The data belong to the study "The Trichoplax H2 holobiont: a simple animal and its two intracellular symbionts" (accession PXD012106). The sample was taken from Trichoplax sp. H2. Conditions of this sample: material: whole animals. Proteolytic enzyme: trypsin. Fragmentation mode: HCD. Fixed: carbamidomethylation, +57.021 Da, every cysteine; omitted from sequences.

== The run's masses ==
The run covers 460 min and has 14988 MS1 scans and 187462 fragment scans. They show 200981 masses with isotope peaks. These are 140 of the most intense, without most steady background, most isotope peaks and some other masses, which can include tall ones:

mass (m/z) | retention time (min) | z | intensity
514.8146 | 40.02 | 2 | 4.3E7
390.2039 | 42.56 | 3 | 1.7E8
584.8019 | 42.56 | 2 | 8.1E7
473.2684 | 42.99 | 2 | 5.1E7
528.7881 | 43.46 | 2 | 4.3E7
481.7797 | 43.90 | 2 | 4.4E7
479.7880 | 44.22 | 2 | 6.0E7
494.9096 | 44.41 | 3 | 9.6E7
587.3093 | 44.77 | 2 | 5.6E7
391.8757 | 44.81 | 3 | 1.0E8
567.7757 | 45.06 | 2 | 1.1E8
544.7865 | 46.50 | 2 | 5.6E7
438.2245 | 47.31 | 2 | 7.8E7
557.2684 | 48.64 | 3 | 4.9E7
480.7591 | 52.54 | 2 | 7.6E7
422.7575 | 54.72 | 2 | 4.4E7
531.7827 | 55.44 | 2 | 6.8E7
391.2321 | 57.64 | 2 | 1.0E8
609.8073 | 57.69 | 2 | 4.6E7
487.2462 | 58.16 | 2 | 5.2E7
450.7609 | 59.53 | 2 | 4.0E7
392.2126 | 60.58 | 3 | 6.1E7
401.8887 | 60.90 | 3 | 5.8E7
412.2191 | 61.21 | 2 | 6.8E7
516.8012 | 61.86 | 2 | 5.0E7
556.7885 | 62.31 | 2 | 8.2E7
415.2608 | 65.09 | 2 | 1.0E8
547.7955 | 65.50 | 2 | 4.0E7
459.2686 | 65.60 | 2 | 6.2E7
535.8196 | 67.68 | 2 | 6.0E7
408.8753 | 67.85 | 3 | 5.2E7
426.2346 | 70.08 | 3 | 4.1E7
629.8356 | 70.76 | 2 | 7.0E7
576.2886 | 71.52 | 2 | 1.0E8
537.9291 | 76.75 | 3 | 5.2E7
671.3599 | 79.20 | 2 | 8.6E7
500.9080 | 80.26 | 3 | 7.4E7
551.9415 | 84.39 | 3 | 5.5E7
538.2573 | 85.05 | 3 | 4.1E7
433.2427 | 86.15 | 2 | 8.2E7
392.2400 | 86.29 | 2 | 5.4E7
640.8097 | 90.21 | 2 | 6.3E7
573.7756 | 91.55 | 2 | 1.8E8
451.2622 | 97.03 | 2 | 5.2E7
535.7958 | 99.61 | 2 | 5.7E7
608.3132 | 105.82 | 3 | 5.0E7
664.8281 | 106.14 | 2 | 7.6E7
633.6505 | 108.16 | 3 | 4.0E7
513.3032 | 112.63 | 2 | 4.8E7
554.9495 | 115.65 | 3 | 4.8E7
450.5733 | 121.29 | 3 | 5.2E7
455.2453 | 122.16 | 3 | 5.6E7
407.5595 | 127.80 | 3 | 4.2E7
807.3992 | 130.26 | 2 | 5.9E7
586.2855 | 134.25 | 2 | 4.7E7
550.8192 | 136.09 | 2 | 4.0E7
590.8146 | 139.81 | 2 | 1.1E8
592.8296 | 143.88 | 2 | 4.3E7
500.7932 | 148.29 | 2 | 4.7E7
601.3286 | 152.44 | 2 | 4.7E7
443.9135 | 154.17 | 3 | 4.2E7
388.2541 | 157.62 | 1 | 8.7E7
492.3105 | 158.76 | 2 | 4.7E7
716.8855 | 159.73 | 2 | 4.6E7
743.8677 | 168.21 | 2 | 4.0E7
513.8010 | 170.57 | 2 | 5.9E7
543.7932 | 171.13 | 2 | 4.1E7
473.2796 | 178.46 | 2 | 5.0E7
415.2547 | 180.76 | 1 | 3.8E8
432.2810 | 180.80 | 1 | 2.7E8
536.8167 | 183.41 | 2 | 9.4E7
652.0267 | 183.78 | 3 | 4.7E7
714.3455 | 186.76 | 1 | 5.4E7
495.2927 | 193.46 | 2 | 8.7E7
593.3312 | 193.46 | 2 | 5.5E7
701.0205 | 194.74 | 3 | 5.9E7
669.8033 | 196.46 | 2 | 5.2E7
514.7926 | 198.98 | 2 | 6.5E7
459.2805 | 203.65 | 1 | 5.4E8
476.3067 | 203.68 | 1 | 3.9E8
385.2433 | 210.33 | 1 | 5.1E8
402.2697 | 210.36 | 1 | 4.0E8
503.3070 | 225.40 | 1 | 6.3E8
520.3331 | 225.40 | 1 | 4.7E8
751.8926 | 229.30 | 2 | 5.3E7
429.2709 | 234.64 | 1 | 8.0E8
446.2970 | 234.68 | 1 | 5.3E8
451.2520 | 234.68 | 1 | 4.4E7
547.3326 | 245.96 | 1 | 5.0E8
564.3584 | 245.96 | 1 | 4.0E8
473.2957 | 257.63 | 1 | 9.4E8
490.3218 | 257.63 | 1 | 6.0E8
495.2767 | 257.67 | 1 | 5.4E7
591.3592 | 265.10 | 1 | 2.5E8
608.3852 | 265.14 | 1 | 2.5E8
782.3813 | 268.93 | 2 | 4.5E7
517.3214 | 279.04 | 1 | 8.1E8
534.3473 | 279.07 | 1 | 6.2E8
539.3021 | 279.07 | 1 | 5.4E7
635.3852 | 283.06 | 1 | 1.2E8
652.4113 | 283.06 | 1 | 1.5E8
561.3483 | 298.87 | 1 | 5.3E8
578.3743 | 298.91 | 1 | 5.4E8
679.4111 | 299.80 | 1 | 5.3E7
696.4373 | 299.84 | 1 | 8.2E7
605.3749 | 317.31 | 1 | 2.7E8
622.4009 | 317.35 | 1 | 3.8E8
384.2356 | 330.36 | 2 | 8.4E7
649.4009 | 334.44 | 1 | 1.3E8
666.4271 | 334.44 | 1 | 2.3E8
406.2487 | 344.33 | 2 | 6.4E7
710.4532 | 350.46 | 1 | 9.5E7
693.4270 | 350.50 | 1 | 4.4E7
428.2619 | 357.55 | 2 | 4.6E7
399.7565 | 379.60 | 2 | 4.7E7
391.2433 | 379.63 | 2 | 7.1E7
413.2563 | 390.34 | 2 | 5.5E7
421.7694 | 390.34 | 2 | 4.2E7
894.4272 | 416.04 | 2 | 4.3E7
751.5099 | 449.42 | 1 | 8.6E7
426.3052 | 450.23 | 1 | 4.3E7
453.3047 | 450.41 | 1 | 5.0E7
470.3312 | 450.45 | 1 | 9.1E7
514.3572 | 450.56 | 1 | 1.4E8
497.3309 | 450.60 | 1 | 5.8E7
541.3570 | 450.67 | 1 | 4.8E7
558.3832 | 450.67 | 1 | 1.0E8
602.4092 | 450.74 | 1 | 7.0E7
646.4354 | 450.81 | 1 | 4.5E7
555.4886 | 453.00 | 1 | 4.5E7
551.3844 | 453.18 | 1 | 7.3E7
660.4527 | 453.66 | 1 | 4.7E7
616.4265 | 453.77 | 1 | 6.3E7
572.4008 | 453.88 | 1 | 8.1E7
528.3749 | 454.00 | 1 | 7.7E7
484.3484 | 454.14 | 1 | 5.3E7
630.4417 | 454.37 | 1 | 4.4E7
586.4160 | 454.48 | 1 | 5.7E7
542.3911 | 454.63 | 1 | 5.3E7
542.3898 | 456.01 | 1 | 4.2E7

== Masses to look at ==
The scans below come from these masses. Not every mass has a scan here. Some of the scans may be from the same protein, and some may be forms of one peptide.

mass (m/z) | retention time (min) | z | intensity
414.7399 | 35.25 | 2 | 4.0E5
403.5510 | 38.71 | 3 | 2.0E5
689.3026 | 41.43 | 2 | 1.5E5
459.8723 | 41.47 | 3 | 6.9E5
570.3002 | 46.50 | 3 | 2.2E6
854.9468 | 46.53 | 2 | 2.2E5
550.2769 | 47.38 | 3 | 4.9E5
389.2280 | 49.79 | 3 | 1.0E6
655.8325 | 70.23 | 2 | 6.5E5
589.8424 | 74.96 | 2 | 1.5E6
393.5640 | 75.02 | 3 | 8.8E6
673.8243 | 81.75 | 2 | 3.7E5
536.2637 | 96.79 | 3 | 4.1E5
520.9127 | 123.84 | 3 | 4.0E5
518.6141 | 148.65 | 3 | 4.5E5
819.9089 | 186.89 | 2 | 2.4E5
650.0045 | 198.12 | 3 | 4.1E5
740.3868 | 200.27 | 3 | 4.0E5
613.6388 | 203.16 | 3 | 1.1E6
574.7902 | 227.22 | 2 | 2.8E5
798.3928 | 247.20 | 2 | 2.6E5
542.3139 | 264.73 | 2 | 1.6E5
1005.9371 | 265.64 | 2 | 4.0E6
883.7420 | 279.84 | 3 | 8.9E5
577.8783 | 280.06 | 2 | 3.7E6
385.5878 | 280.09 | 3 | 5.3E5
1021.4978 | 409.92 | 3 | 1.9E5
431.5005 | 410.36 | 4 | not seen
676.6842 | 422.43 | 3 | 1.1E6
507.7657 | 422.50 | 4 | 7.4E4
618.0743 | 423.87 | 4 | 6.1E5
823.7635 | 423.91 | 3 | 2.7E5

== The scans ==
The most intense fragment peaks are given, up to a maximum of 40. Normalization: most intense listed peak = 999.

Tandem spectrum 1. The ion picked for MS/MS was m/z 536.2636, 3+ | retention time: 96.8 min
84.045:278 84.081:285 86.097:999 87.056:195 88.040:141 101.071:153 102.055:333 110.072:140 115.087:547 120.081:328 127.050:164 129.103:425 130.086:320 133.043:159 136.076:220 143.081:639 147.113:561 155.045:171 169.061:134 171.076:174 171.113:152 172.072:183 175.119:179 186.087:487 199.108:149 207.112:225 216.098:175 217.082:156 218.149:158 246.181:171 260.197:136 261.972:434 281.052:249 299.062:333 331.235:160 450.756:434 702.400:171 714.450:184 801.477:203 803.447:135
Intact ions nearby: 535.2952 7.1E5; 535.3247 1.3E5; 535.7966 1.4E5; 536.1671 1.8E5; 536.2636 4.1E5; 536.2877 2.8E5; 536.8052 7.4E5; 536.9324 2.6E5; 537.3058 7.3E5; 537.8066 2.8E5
Match: ANITTEDVEMAEKR
Probability: 60%
Source protein: Splicing factor 3A subunit 1 (TRIADDRAFT_19623, B3RL27, Trichoplax adhaerens), if the peptide is right
Fragment assignments:
84.045 → imm(E-18)
84.081 → imm(K-17)
86.097 → imm(L/I)
87.056 → imm(N)
88.040 → imm(D)
102.055 → imm(E)
169.061 → b2-17
175.119 → y1
186.087 → b2

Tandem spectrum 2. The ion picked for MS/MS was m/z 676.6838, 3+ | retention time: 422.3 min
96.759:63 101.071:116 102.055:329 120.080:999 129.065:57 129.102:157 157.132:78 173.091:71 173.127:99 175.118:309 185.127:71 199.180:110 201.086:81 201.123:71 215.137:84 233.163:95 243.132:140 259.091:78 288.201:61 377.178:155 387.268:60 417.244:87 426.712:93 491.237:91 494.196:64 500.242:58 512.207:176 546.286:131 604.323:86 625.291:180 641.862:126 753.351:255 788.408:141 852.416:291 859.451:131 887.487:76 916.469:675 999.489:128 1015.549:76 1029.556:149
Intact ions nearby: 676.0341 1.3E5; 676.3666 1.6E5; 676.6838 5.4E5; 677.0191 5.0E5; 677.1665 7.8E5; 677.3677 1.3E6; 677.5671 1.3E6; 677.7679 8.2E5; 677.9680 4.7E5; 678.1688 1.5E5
Match: SHESAIQVFLGALEEIER
Probability: 99%
Source protein: Small monomeric GTPase (TRIADDRAFT_53571, B3RPK3, Trichoplax adhaerens)
Fragment assignments:
101.071 → imm(Q)
102.055 → imm(E)
120.080 → imm(F)
129.065 → int(GA)
157.132 → int(AI-28)
175.118 → y1
185.127 → int(AI)
215.137 → int(LE-28)
243.132 → int(LE)
259.091 → int(EE)
377.178 → b7^2
417.244 → y3
426.712 → b8^2
491.237 → b9-18^2
494.196 → b5-18
500.242 → b9^2
512.207 → b5
546.286 → y4
625.291 → b6
753.351 → b7
788.408 → y6
852.416 → b8
859.451 → y7
916.469 → y8
999.489 → b9
1029.556 → y9

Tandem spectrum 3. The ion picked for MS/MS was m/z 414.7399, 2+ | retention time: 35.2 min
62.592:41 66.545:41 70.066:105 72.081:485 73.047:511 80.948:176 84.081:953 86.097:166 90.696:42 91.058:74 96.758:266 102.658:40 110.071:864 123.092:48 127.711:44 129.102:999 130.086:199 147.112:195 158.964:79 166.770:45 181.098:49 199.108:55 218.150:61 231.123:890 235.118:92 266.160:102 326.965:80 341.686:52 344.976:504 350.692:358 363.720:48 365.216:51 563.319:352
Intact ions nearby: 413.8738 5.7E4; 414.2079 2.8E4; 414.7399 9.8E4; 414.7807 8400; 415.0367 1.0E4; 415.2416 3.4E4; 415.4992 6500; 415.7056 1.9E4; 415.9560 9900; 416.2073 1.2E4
Match: KHPTFAK
Probability: 99%
Source protein: Phosphotransferase (TRIADDRAFT_50939, B3S8Y6, Trichoplax adhaerens)
Fragment assignments:
70.066 → imm(P)
84.081 → imm(K-17)
110.071 → imm(H)
129.102 → y1-18
130.086 → y1-17
147.112 → y1
218.150 → y2
266.160 → b2
341.686 → b6^2
350.692 → y6^2
365.216 → y3
563.319 → y5

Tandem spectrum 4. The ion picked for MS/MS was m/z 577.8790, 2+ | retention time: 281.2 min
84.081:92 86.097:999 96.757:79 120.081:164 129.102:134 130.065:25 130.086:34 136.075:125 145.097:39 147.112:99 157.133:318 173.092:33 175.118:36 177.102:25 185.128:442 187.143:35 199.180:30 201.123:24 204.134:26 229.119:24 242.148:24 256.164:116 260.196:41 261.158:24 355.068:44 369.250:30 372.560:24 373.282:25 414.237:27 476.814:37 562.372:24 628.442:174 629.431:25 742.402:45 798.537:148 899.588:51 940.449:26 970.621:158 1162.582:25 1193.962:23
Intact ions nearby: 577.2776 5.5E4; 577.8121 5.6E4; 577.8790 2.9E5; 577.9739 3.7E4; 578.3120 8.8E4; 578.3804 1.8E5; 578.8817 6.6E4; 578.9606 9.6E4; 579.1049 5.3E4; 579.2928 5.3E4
Match: LAATGIAAILLK
Probability: 99%
Source protein: Phosphotransferase (TRIADDRAFT_50939, B3S8Y6, Trichoplax adhaerens)
Fragment assignments:
84.081 → imm(K-17)
86.097 → imm(L/I)
129.102 → y1-18
130.086 → y1-17
145.097 → int(AT-28)
147.112 → y1
157.133 → a2
173.092 → int(AT)
185.128 → b2
242.148 → int(GIA)
256.164 → b3
260.196 → y2
369.250 → int(IAAI)
373.282 → y3
414.237 → b5
476.814 → y10-18^2
628.442 → y6
798.537 → y8
899.588 → y9
970.621 → y10

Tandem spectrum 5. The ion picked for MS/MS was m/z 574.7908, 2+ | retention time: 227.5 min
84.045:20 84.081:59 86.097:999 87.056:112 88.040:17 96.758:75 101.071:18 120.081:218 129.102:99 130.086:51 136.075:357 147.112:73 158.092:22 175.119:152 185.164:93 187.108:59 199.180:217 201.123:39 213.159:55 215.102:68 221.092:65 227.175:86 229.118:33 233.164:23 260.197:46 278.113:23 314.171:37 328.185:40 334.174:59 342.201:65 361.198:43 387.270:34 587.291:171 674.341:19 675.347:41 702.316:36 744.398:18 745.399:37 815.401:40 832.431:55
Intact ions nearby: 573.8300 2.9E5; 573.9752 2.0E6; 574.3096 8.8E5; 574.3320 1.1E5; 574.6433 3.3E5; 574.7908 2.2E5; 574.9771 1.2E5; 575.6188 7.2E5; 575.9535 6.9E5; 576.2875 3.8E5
Match: YGLLDPEWR
Probability: 99%
Source protein: Splicing factor 3A subunit 1 (TRIADDRAFT_19623, B3RL27, Trichoplax adhaerens)
Fragment assignments:
84.045 → imm(E-18)
86.097 → imm(L/I)
88.040 → imm(D)
136.075 → imm(Y)
158.092 → y1-17
175.119 → y1
199.180 → int(LL-28)
201.123 → int(LD-28)
221.092 → b2
227.175 → int(LL)
229.118 → int(LD)
334.174 → b3
342.201 → int(LLD)
361.198 → y2
587.291 → y4
702.316 → y5
815.401 → y6

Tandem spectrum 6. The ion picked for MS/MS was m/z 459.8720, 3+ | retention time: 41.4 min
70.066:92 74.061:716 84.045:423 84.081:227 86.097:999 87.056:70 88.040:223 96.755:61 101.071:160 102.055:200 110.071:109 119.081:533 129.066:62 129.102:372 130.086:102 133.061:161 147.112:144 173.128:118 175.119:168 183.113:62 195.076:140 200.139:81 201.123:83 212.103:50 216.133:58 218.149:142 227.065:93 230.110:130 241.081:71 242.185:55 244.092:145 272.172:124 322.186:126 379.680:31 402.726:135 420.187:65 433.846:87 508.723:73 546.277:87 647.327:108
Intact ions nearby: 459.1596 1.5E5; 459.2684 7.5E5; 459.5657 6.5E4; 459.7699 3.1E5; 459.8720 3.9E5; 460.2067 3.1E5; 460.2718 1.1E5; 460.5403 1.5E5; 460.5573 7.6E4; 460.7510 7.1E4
Match: TQDQEETSHFR
Probability: 99%
Source protein: U2 snRNP-associated SURP motif-containing protein (TRIADDRAFT_51296, B3RIF0, Trichoplax adhaerens)
Fragment assignments:
74.061 → a1
84.045 → imm(E-18)
88.040 → imm(D)
101.071 → imm(Q)
102.055 → imm(E)
110.071 → imm(H)
175.119 → y1
212.103 → b2-18
230.110 → b2
322.186 → y2
379.680 → y6-18^2
508.723 → y8-17^2
546.277 → y4
647.327 → y5

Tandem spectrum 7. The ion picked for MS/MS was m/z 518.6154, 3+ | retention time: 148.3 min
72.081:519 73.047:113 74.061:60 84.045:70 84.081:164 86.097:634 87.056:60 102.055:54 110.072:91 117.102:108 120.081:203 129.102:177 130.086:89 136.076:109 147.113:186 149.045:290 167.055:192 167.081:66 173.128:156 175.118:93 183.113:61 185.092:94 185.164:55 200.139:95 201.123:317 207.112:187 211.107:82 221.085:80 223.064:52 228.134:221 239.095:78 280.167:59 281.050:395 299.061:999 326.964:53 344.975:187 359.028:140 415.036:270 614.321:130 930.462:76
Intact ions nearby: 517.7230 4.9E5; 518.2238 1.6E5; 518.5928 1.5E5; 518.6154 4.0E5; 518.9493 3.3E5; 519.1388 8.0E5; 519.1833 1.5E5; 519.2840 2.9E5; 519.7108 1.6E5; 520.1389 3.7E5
Match: VQVPSLPEKNEWK
Probability: 90%
Source protein: Splicing factor 3A subunit 1 (TRIADDRAFT_19623, B3RL27, Trichoplax adhaerens)
Fragment assignments:
72.081 → imm(V)
74.061 → y1^2
84.045 → imm(E-18)
84.081 → imm(K-17)
86.097 → imm(L/I)
87.056 → imm(N)
102.055 → imm(E)
129.102 → y1-18
130.086 → y1-17
147.113 → y1
200.139 → a2
211.107 → b2-17
228.134 → b2
614.321 → y10^2
930.462 → y7

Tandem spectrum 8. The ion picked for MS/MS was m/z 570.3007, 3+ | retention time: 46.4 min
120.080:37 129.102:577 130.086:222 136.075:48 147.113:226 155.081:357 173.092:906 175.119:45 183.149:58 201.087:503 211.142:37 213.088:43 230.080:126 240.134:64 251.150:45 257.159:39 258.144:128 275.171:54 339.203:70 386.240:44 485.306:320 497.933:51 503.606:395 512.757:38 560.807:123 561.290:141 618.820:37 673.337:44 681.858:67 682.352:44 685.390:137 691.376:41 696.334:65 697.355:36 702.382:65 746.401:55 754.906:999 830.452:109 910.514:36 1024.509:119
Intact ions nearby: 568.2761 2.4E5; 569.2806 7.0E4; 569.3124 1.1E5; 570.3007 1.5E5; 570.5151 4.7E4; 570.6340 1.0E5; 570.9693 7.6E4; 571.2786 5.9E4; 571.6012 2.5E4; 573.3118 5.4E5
Match: AEPTREPDKAEPLQK
Probability: 90%
Source protein: Splicing factor 3A subunit 1 (TRIADDRAFT_19623, B3RL27, Trichoplax adhaerens)
Fragment assignments:
129.102 → y1-18
130.086 → y1-17
147.113 → y1
173.092 → a2
183.149 → int(PL-28)
201.087 → b2
211.142 → int(PL)
213.088 → int(PD)
257.159 → y2-18
258.144 → y2-17
275.171 → y2
339.203 → int(PLQ)
485.306 → y4
503.606 → y13^3
512.757 → b9^2
685.390 → y6
696.334 → int(PTREPD)
754.906 → y13^2
1024.509 → b9

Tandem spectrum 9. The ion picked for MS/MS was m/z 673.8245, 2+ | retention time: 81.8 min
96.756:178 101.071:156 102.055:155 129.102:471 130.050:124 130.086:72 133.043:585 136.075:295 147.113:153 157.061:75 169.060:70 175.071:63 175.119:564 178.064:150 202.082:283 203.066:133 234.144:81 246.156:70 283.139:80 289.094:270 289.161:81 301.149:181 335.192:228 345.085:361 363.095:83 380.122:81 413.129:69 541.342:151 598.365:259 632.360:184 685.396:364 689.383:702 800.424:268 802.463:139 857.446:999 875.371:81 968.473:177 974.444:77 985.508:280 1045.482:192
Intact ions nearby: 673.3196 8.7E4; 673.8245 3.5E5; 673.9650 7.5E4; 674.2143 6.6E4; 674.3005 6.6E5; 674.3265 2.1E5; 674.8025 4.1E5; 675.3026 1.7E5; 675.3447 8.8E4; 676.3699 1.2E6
Match: EGEDNIGPTVTSK
Probability: 99%
Source protein: Splicing factor 3A subunit 1 (TRIADDRAFT_19623, B3RL27, Trichoplax adhaerens)
Fragment assignments:
102.055 → a1
129.102 → y1-18
130.086 → y1-17
147.113 → y1
169.060 → b2-18
234.144 → y2
335.192 → y3
413.129 → b4-18
632.360 → y6
689.383 → y7
802.463 → y8
Looks chimeric with: DSCQGDSGGPLVR (2+, m/z 674.30): y1 175.119, b2 203.066, b3 363.095, y5 541.342, y6 598.365, y7 685.396, y8 800.424, y9 857.446, y10 985.508

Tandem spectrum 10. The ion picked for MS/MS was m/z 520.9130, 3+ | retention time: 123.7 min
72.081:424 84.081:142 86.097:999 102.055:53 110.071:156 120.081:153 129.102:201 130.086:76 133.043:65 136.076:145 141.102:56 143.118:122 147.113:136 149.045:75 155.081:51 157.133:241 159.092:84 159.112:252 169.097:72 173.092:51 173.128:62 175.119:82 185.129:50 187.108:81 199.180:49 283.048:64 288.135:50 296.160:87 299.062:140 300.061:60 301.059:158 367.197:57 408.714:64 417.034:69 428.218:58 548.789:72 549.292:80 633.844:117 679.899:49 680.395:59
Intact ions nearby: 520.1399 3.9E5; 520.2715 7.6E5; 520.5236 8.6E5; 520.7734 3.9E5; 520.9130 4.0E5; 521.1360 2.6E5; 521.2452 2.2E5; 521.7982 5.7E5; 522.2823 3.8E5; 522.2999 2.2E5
Match: not identified

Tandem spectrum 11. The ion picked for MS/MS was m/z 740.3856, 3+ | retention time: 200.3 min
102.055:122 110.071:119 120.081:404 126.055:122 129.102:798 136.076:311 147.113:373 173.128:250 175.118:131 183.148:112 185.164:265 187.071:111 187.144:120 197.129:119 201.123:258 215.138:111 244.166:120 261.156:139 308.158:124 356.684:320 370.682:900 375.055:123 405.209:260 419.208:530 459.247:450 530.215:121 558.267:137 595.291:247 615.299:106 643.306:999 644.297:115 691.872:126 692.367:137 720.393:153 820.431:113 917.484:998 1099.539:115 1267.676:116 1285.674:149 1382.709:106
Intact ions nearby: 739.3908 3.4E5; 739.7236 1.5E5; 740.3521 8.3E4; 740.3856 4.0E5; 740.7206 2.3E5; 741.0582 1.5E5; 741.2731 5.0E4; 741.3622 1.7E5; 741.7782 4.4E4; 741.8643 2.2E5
Match: GDNKDIPPPPTGLPFNAQVNK
Probability: 99%
Source protein: U2 snRNP-associated SURP motif-containing protein (TRIADDRAFT_51296, B3RIF0, Trichoplax adhaerens)
Fragment assignments:
120.081 → imm(F)
129.102 → y1-18
147.113 → y1
261.156 → y2
370.682 → b7^2
419.208 → b8^2
459.247 → y8^2
530.215 → b5
558.267 → b11-17^2
595.291 → b12^2
643.306 → b6
691.872 → y13^2
692.367 → y13^2 isotope
820.431 → y7
917.484 → y8
1267.676 → y12-18
1285.674 → y12
1382.709 → b14-17

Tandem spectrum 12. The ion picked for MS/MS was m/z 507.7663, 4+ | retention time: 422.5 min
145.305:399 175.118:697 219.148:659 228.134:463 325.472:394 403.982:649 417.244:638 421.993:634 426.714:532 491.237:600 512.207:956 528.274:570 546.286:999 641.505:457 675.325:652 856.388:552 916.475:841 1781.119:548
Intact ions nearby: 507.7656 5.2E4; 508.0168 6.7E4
Same neutral mass as scan 2, at another charge and at about the same time. The peaks in common include scan 2's b5, b8^2, y1, y3, y4 and y8.
Match: SHESAIQVFLGALEEIER
Probability: 90%
Source protein: Small monomeric GTPase (TRIADDRAFT_53571, B3RPK3, Trichoplax adhaerens)
Fragment assignments:
175.118 → y1
228.134 → int(QV)
417.244 → y3
426.714 → b8^2
491.237 → b9-18^2
512.207 → b5
528.274 → y4-18
546.286 → y4
675.325 → y5
916.475 → y8

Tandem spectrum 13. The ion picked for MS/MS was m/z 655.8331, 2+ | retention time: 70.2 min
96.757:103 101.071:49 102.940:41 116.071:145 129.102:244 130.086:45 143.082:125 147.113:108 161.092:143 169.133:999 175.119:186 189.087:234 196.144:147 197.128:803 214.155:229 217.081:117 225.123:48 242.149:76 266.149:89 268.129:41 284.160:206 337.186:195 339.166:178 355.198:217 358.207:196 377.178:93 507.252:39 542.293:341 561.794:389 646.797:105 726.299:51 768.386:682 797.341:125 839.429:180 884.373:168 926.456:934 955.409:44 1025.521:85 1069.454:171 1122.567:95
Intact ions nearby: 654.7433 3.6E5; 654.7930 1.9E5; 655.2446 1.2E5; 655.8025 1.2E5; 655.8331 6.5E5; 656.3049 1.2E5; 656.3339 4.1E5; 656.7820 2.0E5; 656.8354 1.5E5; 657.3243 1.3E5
Match: STPVSAPEPSPNK
Probability: 99%
Source protein: U2 snRNP-associated SURP motif-containing protein (TRIADDRAFT_51296, B3RIF0, Trichoplax adhaerens)
Fragment assignments:
129.102 → y1-18
130.086 → y1-17
147.113 → y1
161.092 → a2
169.133 → int(PV-28)
189.087 → b2
197.128 → int(PV)
266.149 → int(PVS-18)
268.129 → b3-18
284.160 → int(PVS)
355.198 → int(PVSA)
358.207 → y3
542.293 → y5
561.794 → y11^2
768.386 → y7
839.429 → y8
926.456 → y9
1025.521 → y10
1122.567 → y11

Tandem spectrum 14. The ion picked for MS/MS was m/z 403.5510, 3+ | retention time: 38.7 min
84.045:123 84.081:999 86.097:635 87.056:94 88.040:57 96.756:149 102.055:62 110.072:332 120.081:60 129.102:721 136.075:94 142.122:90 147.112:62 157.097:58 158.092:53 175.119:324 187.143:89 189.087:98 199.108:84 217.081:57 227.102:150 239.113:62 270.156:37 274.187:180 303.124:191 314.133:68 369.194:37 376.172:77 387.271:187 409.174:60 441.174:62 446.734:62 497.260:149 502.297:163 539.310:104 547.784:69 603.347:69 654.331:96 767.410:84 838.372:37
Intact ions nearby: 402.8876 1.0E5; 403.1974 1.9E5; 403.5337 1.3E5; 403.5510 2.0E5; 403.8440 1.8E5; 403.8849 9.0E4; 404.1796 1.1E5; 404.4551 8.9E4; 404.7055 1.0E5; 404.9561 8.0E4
Match: KSPEIDHQVR
Probability: 99%
Source protein: Uncharacterized protein (TRIADDRAFT_55198, B3RU90, Trichoplax adhaerens)
Fragment assignments:
84.045 → imm(E-18)
84.081 → imm(K-17)
86.097 → imm(L/I)
88.040 → imm(D)
102.055 → imm(E)
110.072 → imm(H)
157.097 → b3^2
158.092 → y1-17
175.119 → y1
199.108 → b2-17
270.156 → y4^2
274.187 → y2
314.133 → int(SPE)
497.260 → y8^2
654.331 → y5
767.410 → y6

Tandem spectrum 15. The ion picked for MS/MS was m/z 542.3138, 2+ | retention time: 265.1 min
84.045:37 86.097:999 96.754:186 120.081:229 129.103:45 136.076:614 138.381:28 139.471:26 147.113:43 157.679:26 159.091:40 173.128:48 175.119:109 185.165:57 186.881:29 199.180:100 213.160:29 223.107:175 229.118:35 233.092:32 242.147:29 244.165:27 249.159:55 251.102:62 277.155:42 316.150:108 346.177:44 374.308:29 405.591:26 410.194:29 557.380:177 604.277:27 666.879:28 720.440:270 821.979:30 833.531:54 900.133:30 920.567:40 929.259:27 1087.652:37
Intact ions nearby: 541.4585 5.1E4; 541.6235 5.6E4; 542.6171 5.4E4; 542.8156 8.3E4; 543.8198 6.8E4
Match: no confident match

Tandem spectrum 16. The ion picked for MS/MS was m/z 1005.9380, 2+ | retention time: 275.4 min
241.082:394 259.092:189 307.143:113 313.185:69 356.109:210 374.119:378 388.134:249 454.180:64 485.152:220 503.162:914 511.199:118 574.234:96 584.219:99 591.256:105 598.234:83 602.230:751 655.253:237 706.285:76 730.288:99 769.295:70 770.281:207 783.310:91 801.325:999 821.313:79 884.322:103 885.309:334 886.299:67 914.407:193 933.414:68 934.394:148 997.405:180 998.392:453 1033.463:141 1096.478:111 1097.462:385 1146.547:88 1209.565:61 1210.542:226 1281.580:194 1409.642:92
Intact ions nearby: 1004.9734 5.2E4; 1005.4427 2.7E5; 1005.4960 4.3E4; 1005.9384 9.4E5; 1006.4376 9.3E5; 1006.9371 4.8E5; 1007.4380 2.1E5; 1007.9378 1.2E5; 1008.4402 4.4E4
Match: no peptide assigned

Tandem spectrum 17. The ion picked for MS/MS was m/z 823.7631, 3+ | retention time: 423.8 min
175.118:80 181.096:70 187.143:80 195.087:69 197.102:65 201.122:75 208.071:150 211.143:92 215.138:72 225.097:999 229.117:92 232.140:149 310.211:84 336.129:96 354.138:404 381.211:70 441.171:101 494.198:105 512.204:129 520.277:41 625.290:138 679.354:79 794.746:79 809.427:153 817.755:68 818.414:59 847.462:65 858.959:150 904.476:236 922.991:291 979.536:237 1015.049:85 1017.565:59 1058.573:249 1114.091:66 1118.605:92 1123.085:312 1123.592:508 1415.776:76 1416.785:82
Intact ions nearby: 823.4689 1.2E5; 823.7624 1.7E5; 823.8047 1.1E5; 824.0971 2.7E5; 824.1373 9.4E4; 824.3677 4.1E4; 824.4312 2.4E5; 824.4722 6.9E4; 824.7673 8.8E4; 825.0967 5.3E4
Relative to scan 2, this peptide measures about 441.24 Da heavier. The peaks in common include that scan's b5, b6 and y1.
Match: SHESAIQVFLGALEEIERVEGR
Probability: 99%
Source protein: Small monomeric GTPase (TRIADDRAFT_53571, B3RPK3, Trichoplax adhaerens)
Fragment assignments:
175.118 → y1
181.096 → y3^2
197.102 → a2
225.097 → b2
232.140 → y2
336.129 → b3-18
354.138 → b3
441.171 → b4
494.198 → b5-18
512.204 → b5
625.290 → b6
679.354 → y12^2
794.746 → y21^3
809.427 → y14^2
817.755 → precursor-18^3
858.959 → y15^2
922.991 → y16^2
979.536 → y17^2
1015.049 → y18^2
1058.573 → y19^2
1114.091 → y20-18^2
1123.085 → y20^2
1123.592 → y20^2 isotope
Looks chimeric with: LDISTPLVITPTVTIGEVVEIMK (3+, m/z 823.47): b2 229.117, y4 520.277, y8 904.476, y9 1017.565, y10 1118.605, y13 1415.776

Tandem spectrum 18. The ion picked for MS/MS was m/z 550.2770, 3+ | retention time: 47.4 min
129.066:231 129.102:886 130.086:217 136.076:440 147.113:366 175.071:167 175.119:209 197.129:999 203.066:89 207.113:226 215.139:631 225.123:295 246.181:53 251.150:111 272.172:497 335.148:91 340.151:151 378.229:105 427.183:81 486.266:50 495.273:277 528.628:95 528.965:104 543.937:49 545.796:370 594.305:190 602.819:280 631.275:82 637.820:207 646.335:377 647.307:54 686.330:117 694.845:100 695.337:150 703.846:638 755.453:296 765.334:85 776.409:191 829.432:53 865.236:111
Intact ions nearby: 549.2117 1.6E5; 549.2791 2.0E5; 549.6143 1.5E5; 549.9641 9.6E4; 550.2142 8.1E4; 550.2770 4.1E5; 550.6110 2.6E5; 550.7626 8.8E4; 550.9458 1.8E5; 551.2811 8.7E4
Match: EIDSNTGRPGTTSSVK
Probability: 99%
Source protein: U2 snRNP-associated SURP motif-containing protein (TRIADDRAFT_51296, B3RIF0, Trichoplax adhaerens)
Fragment assignments:
129.102 → y1-18
130.086 → y1-17
147.113 → y1
175.071 → int(SS)
203.066 → int(DS)
215.139 → a2
225.123 → b2-18
246.181 → y2
340.151 → b3-18
427.183 → b4-18
486.266 → y10-18^2
495.273 → y10^2
545.796 → y11^2
594.305 → y12-17^2
602.819 → y12^2
637.820 → y13-17^2
646.335 → y13^2
694.845 → y14-18^2
695.337 → y14-17^2
703.846 → y14^2
776.409 → y8

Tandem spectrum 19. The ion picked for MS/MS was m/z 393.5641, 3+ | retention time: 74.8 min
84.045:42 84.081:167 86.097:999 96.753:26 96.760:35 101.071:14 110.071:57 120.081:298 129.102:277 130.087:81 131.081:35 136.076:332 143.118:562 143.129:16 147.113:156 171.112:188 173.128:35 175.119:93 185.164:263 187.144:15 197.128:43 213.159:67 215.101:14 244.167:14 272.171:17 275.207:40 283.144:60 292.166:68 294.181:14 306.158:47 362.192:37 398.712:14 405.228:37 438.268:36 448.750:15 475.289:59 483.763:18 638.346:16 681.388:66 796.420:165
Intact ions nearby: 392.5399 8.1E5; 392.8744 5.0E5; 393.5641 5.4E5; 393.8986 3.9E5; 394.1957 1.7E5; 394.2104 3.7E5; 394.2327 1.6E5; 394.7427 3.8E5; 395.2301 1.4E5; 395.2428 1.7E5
Match: IVAVDGSVYKK
Probability: 99%
Source protein: Phosphotransferase (TRIADDRAFT_50939, B3S8Y6, Trichoplax adhaerens)
Fragment assignments:
84.081 → imm(K-17)
86.097 → imm(L/I)
129.102 → y1-18
130.087 → y1-17
136.076 → imm(Y)
143.118 → int(VA-28)
147.113 → y1
171.112 → int(VA)
185.164 → a2
213.159 → b2
215.101 → int(VD)
275.207 → y2
292.166 → int(YK)
398.712 → y7^2
438.268 → y3
483.763 → y9^2
681.388 → y6
796.420 → y7

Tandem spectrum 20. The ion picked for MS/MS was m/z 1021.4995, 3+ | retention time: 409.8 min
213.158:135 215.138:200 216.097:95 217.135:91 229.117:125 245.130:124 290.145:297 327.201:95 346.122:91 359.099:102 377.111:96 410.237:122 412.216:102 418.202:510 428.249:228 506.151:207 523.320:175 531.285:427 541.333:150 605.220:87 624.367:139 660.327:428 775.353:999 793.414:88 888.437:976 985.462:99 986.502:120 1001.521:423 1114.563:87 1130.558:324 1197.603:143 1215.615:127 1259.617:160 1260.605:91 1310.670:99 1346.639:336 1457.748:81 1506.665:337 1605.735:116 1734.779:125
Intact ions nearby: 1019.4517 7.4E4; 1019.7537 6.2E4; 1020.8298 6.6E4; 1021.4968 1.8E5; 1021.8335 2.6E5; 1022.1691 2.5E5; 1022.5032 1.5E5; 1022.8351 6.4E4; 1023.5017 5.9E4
Match: VINTLTSQEQTIEVCSEEILDEIQDR
Probability: 99%
Source protein: Cytochrome b5 domain-containing protein 1 (TRIADDRAFT_27077, B3S092, Trichoplax adhaerens)
Fragment assignments:
213.158 → b2
215.138 → int(TL)
216.097 → int(NT)
229.117 → int(EV)
290.145 → y2
327.201 → b3
346.122 → int(SEE)
359.099 → int(CSE-18)
377.111 → int(CSE)
410.237 → b4-18
418.202 → y3
428.249 → b4
506.151 → int(CSEE)
523.320 → b5-18
531.285 → y4
541.333 → b5
624.367 → b6-18
660.327 → y5
775.353 → y6
888.437 → y7
986.502 → b9
1001.521 → y8
1114.563 → b10
1130.558 → y9
1197.603 → b11-18
1215.615 → b11
1346.639 → y11
1457.748 → b13
1506.665 → y12
1605.735 → y13
1734.779 → y14

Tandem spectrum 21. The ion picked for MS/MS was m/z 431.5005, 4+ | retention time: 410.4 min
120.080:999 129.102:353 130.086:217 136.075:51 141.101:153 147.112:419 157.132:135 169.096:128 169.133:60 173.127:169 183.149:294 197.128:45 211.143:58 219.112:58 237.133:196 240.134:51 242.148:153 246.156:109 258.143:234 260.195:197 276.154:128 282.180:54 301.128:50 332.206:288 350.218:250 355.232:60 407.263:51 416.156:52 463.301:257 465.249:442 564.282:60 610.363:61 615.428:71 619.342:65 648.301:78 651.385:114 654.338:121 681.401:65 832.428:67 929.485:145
Match: none found

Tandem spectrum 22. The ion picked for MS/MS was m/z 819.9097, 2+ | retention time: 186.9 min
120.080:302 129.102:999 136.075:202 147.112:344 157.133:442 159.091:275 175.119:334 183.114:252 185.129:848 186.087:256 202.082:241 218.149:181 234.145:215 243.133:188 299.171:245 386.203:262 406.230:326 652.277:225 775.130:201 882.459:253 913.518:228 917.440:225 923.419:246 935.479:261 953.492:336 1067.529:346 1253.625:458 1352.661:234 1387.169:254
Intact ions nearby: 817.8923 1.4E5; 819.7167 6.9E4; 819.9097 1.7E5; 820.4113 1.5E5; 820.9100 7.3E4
Match: LANSWNATFVESTAK
Probability: 99%
Source protein: Small monomeric GTPase (TRIADDRAFT_53571, B3RPK3, Trichoplax adhaerens)
Fragment assignments:
120.080 → imm(F)
129.102 → y1-18
147.112 → y1
157.133 → a2
159.091 → imm(W)
185.129 → b2
186.087 → int(AN)
202.082 → int(NS)
218.149 → y2
299.171 → b3
386.203 → b4
406.230 → y4
882.459 → y8
935.479 → y9-18
953.492 → y9
1067.529 → y10
1253.625 → y11

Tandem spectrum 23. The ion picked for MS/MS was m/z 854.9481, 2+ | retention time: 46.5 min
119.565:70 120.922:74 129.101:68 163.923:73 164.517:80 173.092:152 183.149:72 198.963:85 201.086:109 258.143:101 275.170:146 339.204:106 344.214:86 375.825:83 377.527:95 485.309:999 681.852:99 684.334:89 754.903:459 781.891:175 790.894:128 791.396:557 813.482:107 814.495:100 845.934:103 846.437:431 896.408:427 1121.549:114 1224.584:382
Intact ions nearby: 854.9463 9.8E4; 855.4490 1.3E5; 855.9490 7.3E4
The same neutral mass as scan 8, at another charge and at about the same time. Recurring here: that scan's b2, y2, y4 and y13^2.
Match: AEPTREPDKAEPLQK
Probability: 90%
Source protein: Splicing factor 3A subunit 1 (TRIADDRAFT_19623, B3RL27, Trichoplax adhaerens)
Fragment assignments:
129.101 → y1-18
173.092 → a2
201.086 → b2
258.143 → y2-17
275.170 → y2
339.204 → int(PLQ)
485.309 → y4
684.334 → b6
754.903 → y13^2
781.891 → b14^2
813.482 → y7
845.934 → precursor-18^2
846.437 → precursor-17^2
896.408 → b8
1224.584 → b11

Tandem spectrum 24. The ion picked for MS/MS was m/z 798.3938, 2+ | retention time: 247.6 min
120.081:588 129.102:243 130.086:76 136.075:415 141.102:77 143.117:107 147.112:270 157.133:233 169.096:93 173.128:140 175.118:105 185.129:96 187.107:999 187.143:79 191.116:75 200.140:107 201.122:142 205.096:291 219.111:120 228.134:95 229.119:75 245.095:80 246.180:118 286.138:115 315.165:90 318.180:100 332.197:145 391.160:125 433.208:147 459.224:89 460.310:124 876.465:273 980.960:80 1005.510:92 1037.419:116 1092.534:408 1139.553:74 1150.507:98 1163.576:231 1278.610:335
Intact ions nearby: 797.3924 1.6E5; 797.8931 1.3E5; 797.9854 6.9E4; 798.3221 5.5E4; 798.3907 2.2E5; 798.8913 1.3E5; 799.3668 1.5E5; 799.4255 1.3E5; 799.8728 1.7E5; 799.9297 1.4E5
Match: FGIDASESDVDTIVK
Probability: 99%
Source protein: Phosphotransferase (TRIADDRAFT_50939, B3S8Y6, Trichoplax adhaerens)
Fragment assignments:
120.081 → imm(F)
129.102 → y1-18
130.086 → y1-17
147.112 → y1
201.122 → int(ID-28)
205.096 → b2
229.119 → int(ID)
246.180 → y2
286.138 → int(GID)
318.180 → b3
433.208 → b4
460.310 → y4
876.465 → y8
1005.510 → y9
1092.534 → y10
1163.576 → y11
1278.610 → y12

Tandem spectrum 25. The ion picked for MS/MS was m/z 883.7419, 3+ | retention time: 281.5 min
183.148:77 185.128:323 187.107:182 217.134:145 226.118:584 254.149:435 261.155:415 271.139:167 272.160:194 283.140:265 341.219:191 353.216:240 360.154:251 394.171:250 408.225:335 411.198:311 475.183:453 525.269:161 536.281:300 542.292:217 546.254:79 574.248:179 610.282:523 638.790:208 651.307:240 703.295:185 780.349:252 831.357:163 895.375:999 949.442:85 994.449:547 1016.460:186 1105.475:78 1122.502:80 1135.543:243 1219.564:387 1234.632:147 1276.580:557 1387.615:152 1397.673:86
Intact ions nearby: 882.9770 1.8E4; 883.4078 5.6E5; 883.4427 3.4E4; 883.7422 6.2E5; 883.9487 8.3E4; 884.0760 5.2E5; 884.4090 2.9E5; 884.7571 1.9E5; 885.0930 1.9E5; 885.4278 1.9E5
Match: not identified

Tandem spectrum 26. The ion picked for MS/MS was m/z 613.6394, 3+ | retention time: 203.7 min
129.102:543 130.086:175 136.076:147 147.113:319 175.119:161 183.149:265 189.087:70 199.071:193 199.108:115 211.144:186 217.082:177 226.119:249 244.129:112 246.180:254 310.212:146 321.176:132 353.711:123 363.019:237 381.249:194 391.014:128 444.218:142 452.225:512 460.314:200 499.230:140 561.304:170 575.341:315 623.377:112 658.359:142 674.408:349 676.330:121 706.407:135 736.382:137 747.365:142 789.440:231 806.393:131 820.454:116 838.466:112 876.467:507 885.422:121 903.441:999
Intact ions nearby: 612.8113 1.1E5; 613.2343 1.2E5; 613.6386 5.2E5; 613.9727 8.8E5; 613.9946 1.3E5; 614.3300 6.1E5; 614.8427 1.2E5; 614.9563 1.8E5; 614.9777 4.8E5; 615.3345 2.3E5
Compared with scan 24, the neutral mass is about 243.12 Da heavier. Shared peaks include scan 24's y1, y2, y4 and y8. Shifted by that mass: scan 24's b3 to 561.304 (b5 here), b4 to 676.330 (b6 here).
Match: DKFGIDASESDVDTIVK
Probability: 99%
Source protein: Phosphotransferase (TRIADDRAFT_50939, B3S8Y6, Trichoplax adhaerens)
Fragment assignments:
129.102 → y1-18
130.086 → y1-17
147.113 → y1
226.119 → b2-18
244.129 → b2
246.180 → y2
460.314 → y4
561.304 → b5
575.341 → y5
674.408 → y6
676.330 → b6
747.365 → b7
789.440 → y7
876.467 → y8

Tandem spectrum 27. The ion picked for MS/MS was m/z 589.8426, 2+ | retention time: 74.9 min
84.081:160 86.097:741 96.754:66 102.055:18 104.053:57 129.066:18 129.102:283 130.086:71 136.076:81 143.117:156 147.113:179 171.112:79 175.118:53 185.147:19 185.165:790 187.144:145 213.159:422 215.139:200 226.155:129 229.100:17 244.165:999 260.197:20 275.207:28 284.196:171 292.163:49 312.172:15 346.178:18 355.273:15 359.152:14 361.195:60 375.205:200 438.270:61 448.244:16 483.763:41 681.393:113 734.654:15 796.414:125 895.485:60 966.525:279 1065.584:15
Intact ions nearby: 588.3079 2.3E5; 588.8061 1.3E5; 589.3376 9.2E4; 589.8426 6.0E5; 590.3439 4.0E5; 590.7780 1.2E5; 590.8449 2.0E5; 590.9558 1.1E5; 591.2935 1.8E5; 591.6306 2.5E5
Same neutral mass as scan 19, in a different charge state and at about the same time. The peaks in common include that scan's b2, y1, y2, y3, y6, y7 and y9^2.
Match: IVAVDGSVYKK
Probability: 99%
Source protein: Phosphotransferase (TRIADDRAFT_50939, B3S8Y6, Trichoplax adhaerens)
Fragment assignments:
84.081 → imm(K-17)
86.097 → imm(L/I)
129.102 → y1-18
130.086 → y1-17
136.076 → imm(Y)
143.117 → int(VA-28)
147.113 → y1
171.112 → int(VA)
185.165 → a2
213.159 → b2
275.207 → y2
284.196 → b3
292.163 → int(YK)
438.270 → y3
448.244 → y8^2
483.763 → y9^2
681.393 → y6
796.414 → y7
895.485 → y8
966.525 → y9
1065.584 → y10

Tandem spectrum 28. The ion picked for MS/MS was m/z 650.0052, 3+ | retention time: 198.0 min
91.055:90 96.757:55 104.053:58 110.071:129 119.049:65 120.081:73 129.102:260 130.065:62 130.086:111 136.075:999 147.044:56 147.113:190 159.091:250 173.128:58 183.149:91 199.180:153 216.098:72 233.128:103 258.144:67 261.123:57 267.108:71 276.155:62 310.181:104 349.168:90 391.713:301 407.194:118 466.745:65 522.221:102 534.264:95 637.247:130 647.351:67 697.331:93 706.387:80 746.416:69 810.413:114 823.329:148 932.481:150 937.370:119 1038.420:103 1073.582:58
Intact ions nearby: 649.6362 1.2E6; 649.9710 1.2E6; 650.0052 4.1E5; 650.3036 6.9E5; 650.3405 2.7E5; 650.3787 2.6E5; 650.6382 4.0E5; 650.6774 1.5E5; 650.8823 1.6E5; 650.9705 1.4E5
Match: LKADTDTGLTPEAEFLAR
Probability: 60%
Source protein: Splicing factor 3A subunit 1 (TRIADDRAFT_19623, B3RL27, Trichoplax adhaerens), if the peptide is right
Fragment assignments:
120.081 → imm(F)
466.745 → y8^2
706.387 → y6
932.481 → y8

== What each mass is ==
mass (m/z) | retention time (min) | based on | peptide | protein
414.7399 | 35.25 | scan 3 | KHPTFAK | Phosphotransferase (B3S8Y6)
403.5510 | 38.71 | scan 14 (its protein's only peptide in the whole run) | KSPEIDHQVR | Uncharacterized protein (B3RU90) (rests on one peptide)
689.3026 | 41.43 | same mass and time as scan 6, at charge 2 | TQDQEETSHFR | U2 snRNP-associated SURP motif-containing protein (B3RIF0)
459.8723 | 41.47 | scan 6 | TQDQEETSHFR | U2 snRNP-associated SURP motif-containing protein (B3RIF0)
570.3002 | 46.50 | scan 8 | AEPTREPDKAEPLQK | Splicing factor 3A subunit 1 (B3RL27)
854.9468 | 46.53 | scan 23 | AEPTREPDKAEPLQK | Splicing factor 3A subunit 1 (B3RL27)
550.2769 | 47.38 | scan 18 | EIDSNTGRPGTTSSVK | U2 snRNP-associated SURP motif-containing protein (B3RIF0)
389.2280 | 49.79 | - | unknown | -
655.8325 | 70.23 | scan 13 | STPVSAPEPSPNK | U2 snRNP-associated SURP motif-containing protein (B3RIF0)
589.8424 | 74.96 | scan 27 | IVAVDGSVYKK | Phosphotransferase (B3S8Y6)
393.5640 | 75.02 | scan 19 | IVAVDGSVYKK | Phosphotransferase (B3S8Y6)
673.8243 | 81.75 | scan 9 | EGEDNIGPTVTSK | Splicing factor 3A subunit 1 (B3RL27)
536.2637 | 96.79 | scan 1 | ANITTEDVEMAEKR (uncertain) | Splicing factor 3A subunit 1 (B3RL27), if the peptide is right
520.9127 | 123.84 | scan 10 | unknown | -
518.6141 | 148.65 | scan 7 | VQVPSLPEKNEWK | Splicing factor 3A subunit 1 (B3RL27)
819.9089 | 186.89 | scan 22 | LANSWNATFVESTAK | Small monomeric GTPase (B3RPK3)
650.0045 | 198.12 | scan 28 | LKADTDTGLTPEAEFLAR (uncertain) | Splicing factor 3A subunit 1 (B3RL27), if the peptide is right
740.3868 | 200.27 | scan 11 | GDNKDIPPPPTGLPFNAQVNK | U2 snRNP-associated SURP motif-containing protein (B3RIF0)
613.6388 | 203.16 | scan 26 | DKFGIDASESDVDTIVK | Phosphotransferase (B3S8Y6)
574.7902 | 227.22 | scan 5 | YGLLDPEWR | Splicing factor 3A subunit 1 (B3RL27)
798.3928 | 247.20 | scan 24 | FGIDASESDVDTIVK | Phosphotransferase (B3S8Y6)
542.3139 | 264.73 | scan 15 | unknown | -
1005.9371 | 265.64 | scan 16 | unknown | -
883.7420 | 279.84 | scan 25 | unknown | -
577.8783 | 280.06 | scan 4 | LAATGIAAILLK | Phosphotransferase (B3S8Y6)
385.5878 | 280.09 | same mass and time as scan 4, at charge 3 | LAATGIAAILLK | Phosphotransferase (B3S8Y6)
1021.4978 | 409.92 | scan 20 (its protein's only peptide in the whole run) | VINTLTSQEQTIEVCSEEILDEIQDR | Cytochrome b5 domain-containing protein 1 (B3S092) (rests on one peptide)
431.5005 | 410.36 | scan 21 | unknown | -
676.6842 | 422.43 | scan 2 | SHESAIQVFLGALEEIER | Small monomeric GTPase (B3RPK3)
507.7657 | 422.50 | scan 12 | SHESAIQVFLGALEEIER | Small monomeric GTPase (B3RPK3)
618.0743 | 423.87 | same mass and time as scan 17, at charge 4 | SHESAIQVFLGALEEIERVEGR | Small monomeric GTPase (B3RPK3)
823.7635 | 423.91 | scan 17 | SHESAIQVFLGALEEIERVEGR | Small monomeric GTPase (B3RPK3)

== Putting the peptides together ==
- Scans 2, 12, 17 and 22: 3 peptides of Small monomeric GTPase (TRIADDRAFT_53571, B3RPK3, Trichoplax adhaerens). These scans cover residues 136-172 of its 185 residues.
- Scans 3, 4, 19, 24, 26 and 27: 5 peptides of Phosphotransferase (TRIADDRAFT_50939, B3S8Y6, Trichoplax adhaerens). These scans cover residues 310-326, 338-349 and 357-373 of its 410 residues.
- Scans 5, 7, 8, 9 and 23: 4 peptides of Splicing factor 3A subunit 1 (TRIADDRAFT_19623, B3RL27, Trichoplax adhaerens). These scans cover residues 373-381, 483-495, 612-626 and 654-666 of its 738 residues. Scans 1 and 28 may belong here too.
- Scans 6, 11, 13 and 18: 4 peptides of U2 snRNP-associated SURP motif-containing protein (TRIADDRAFT_51296, B3RIF0, Trichoplax adhaerens). These scans cover residues 119-131, 298-318, 608-618 and 696-711 of its 828 residues.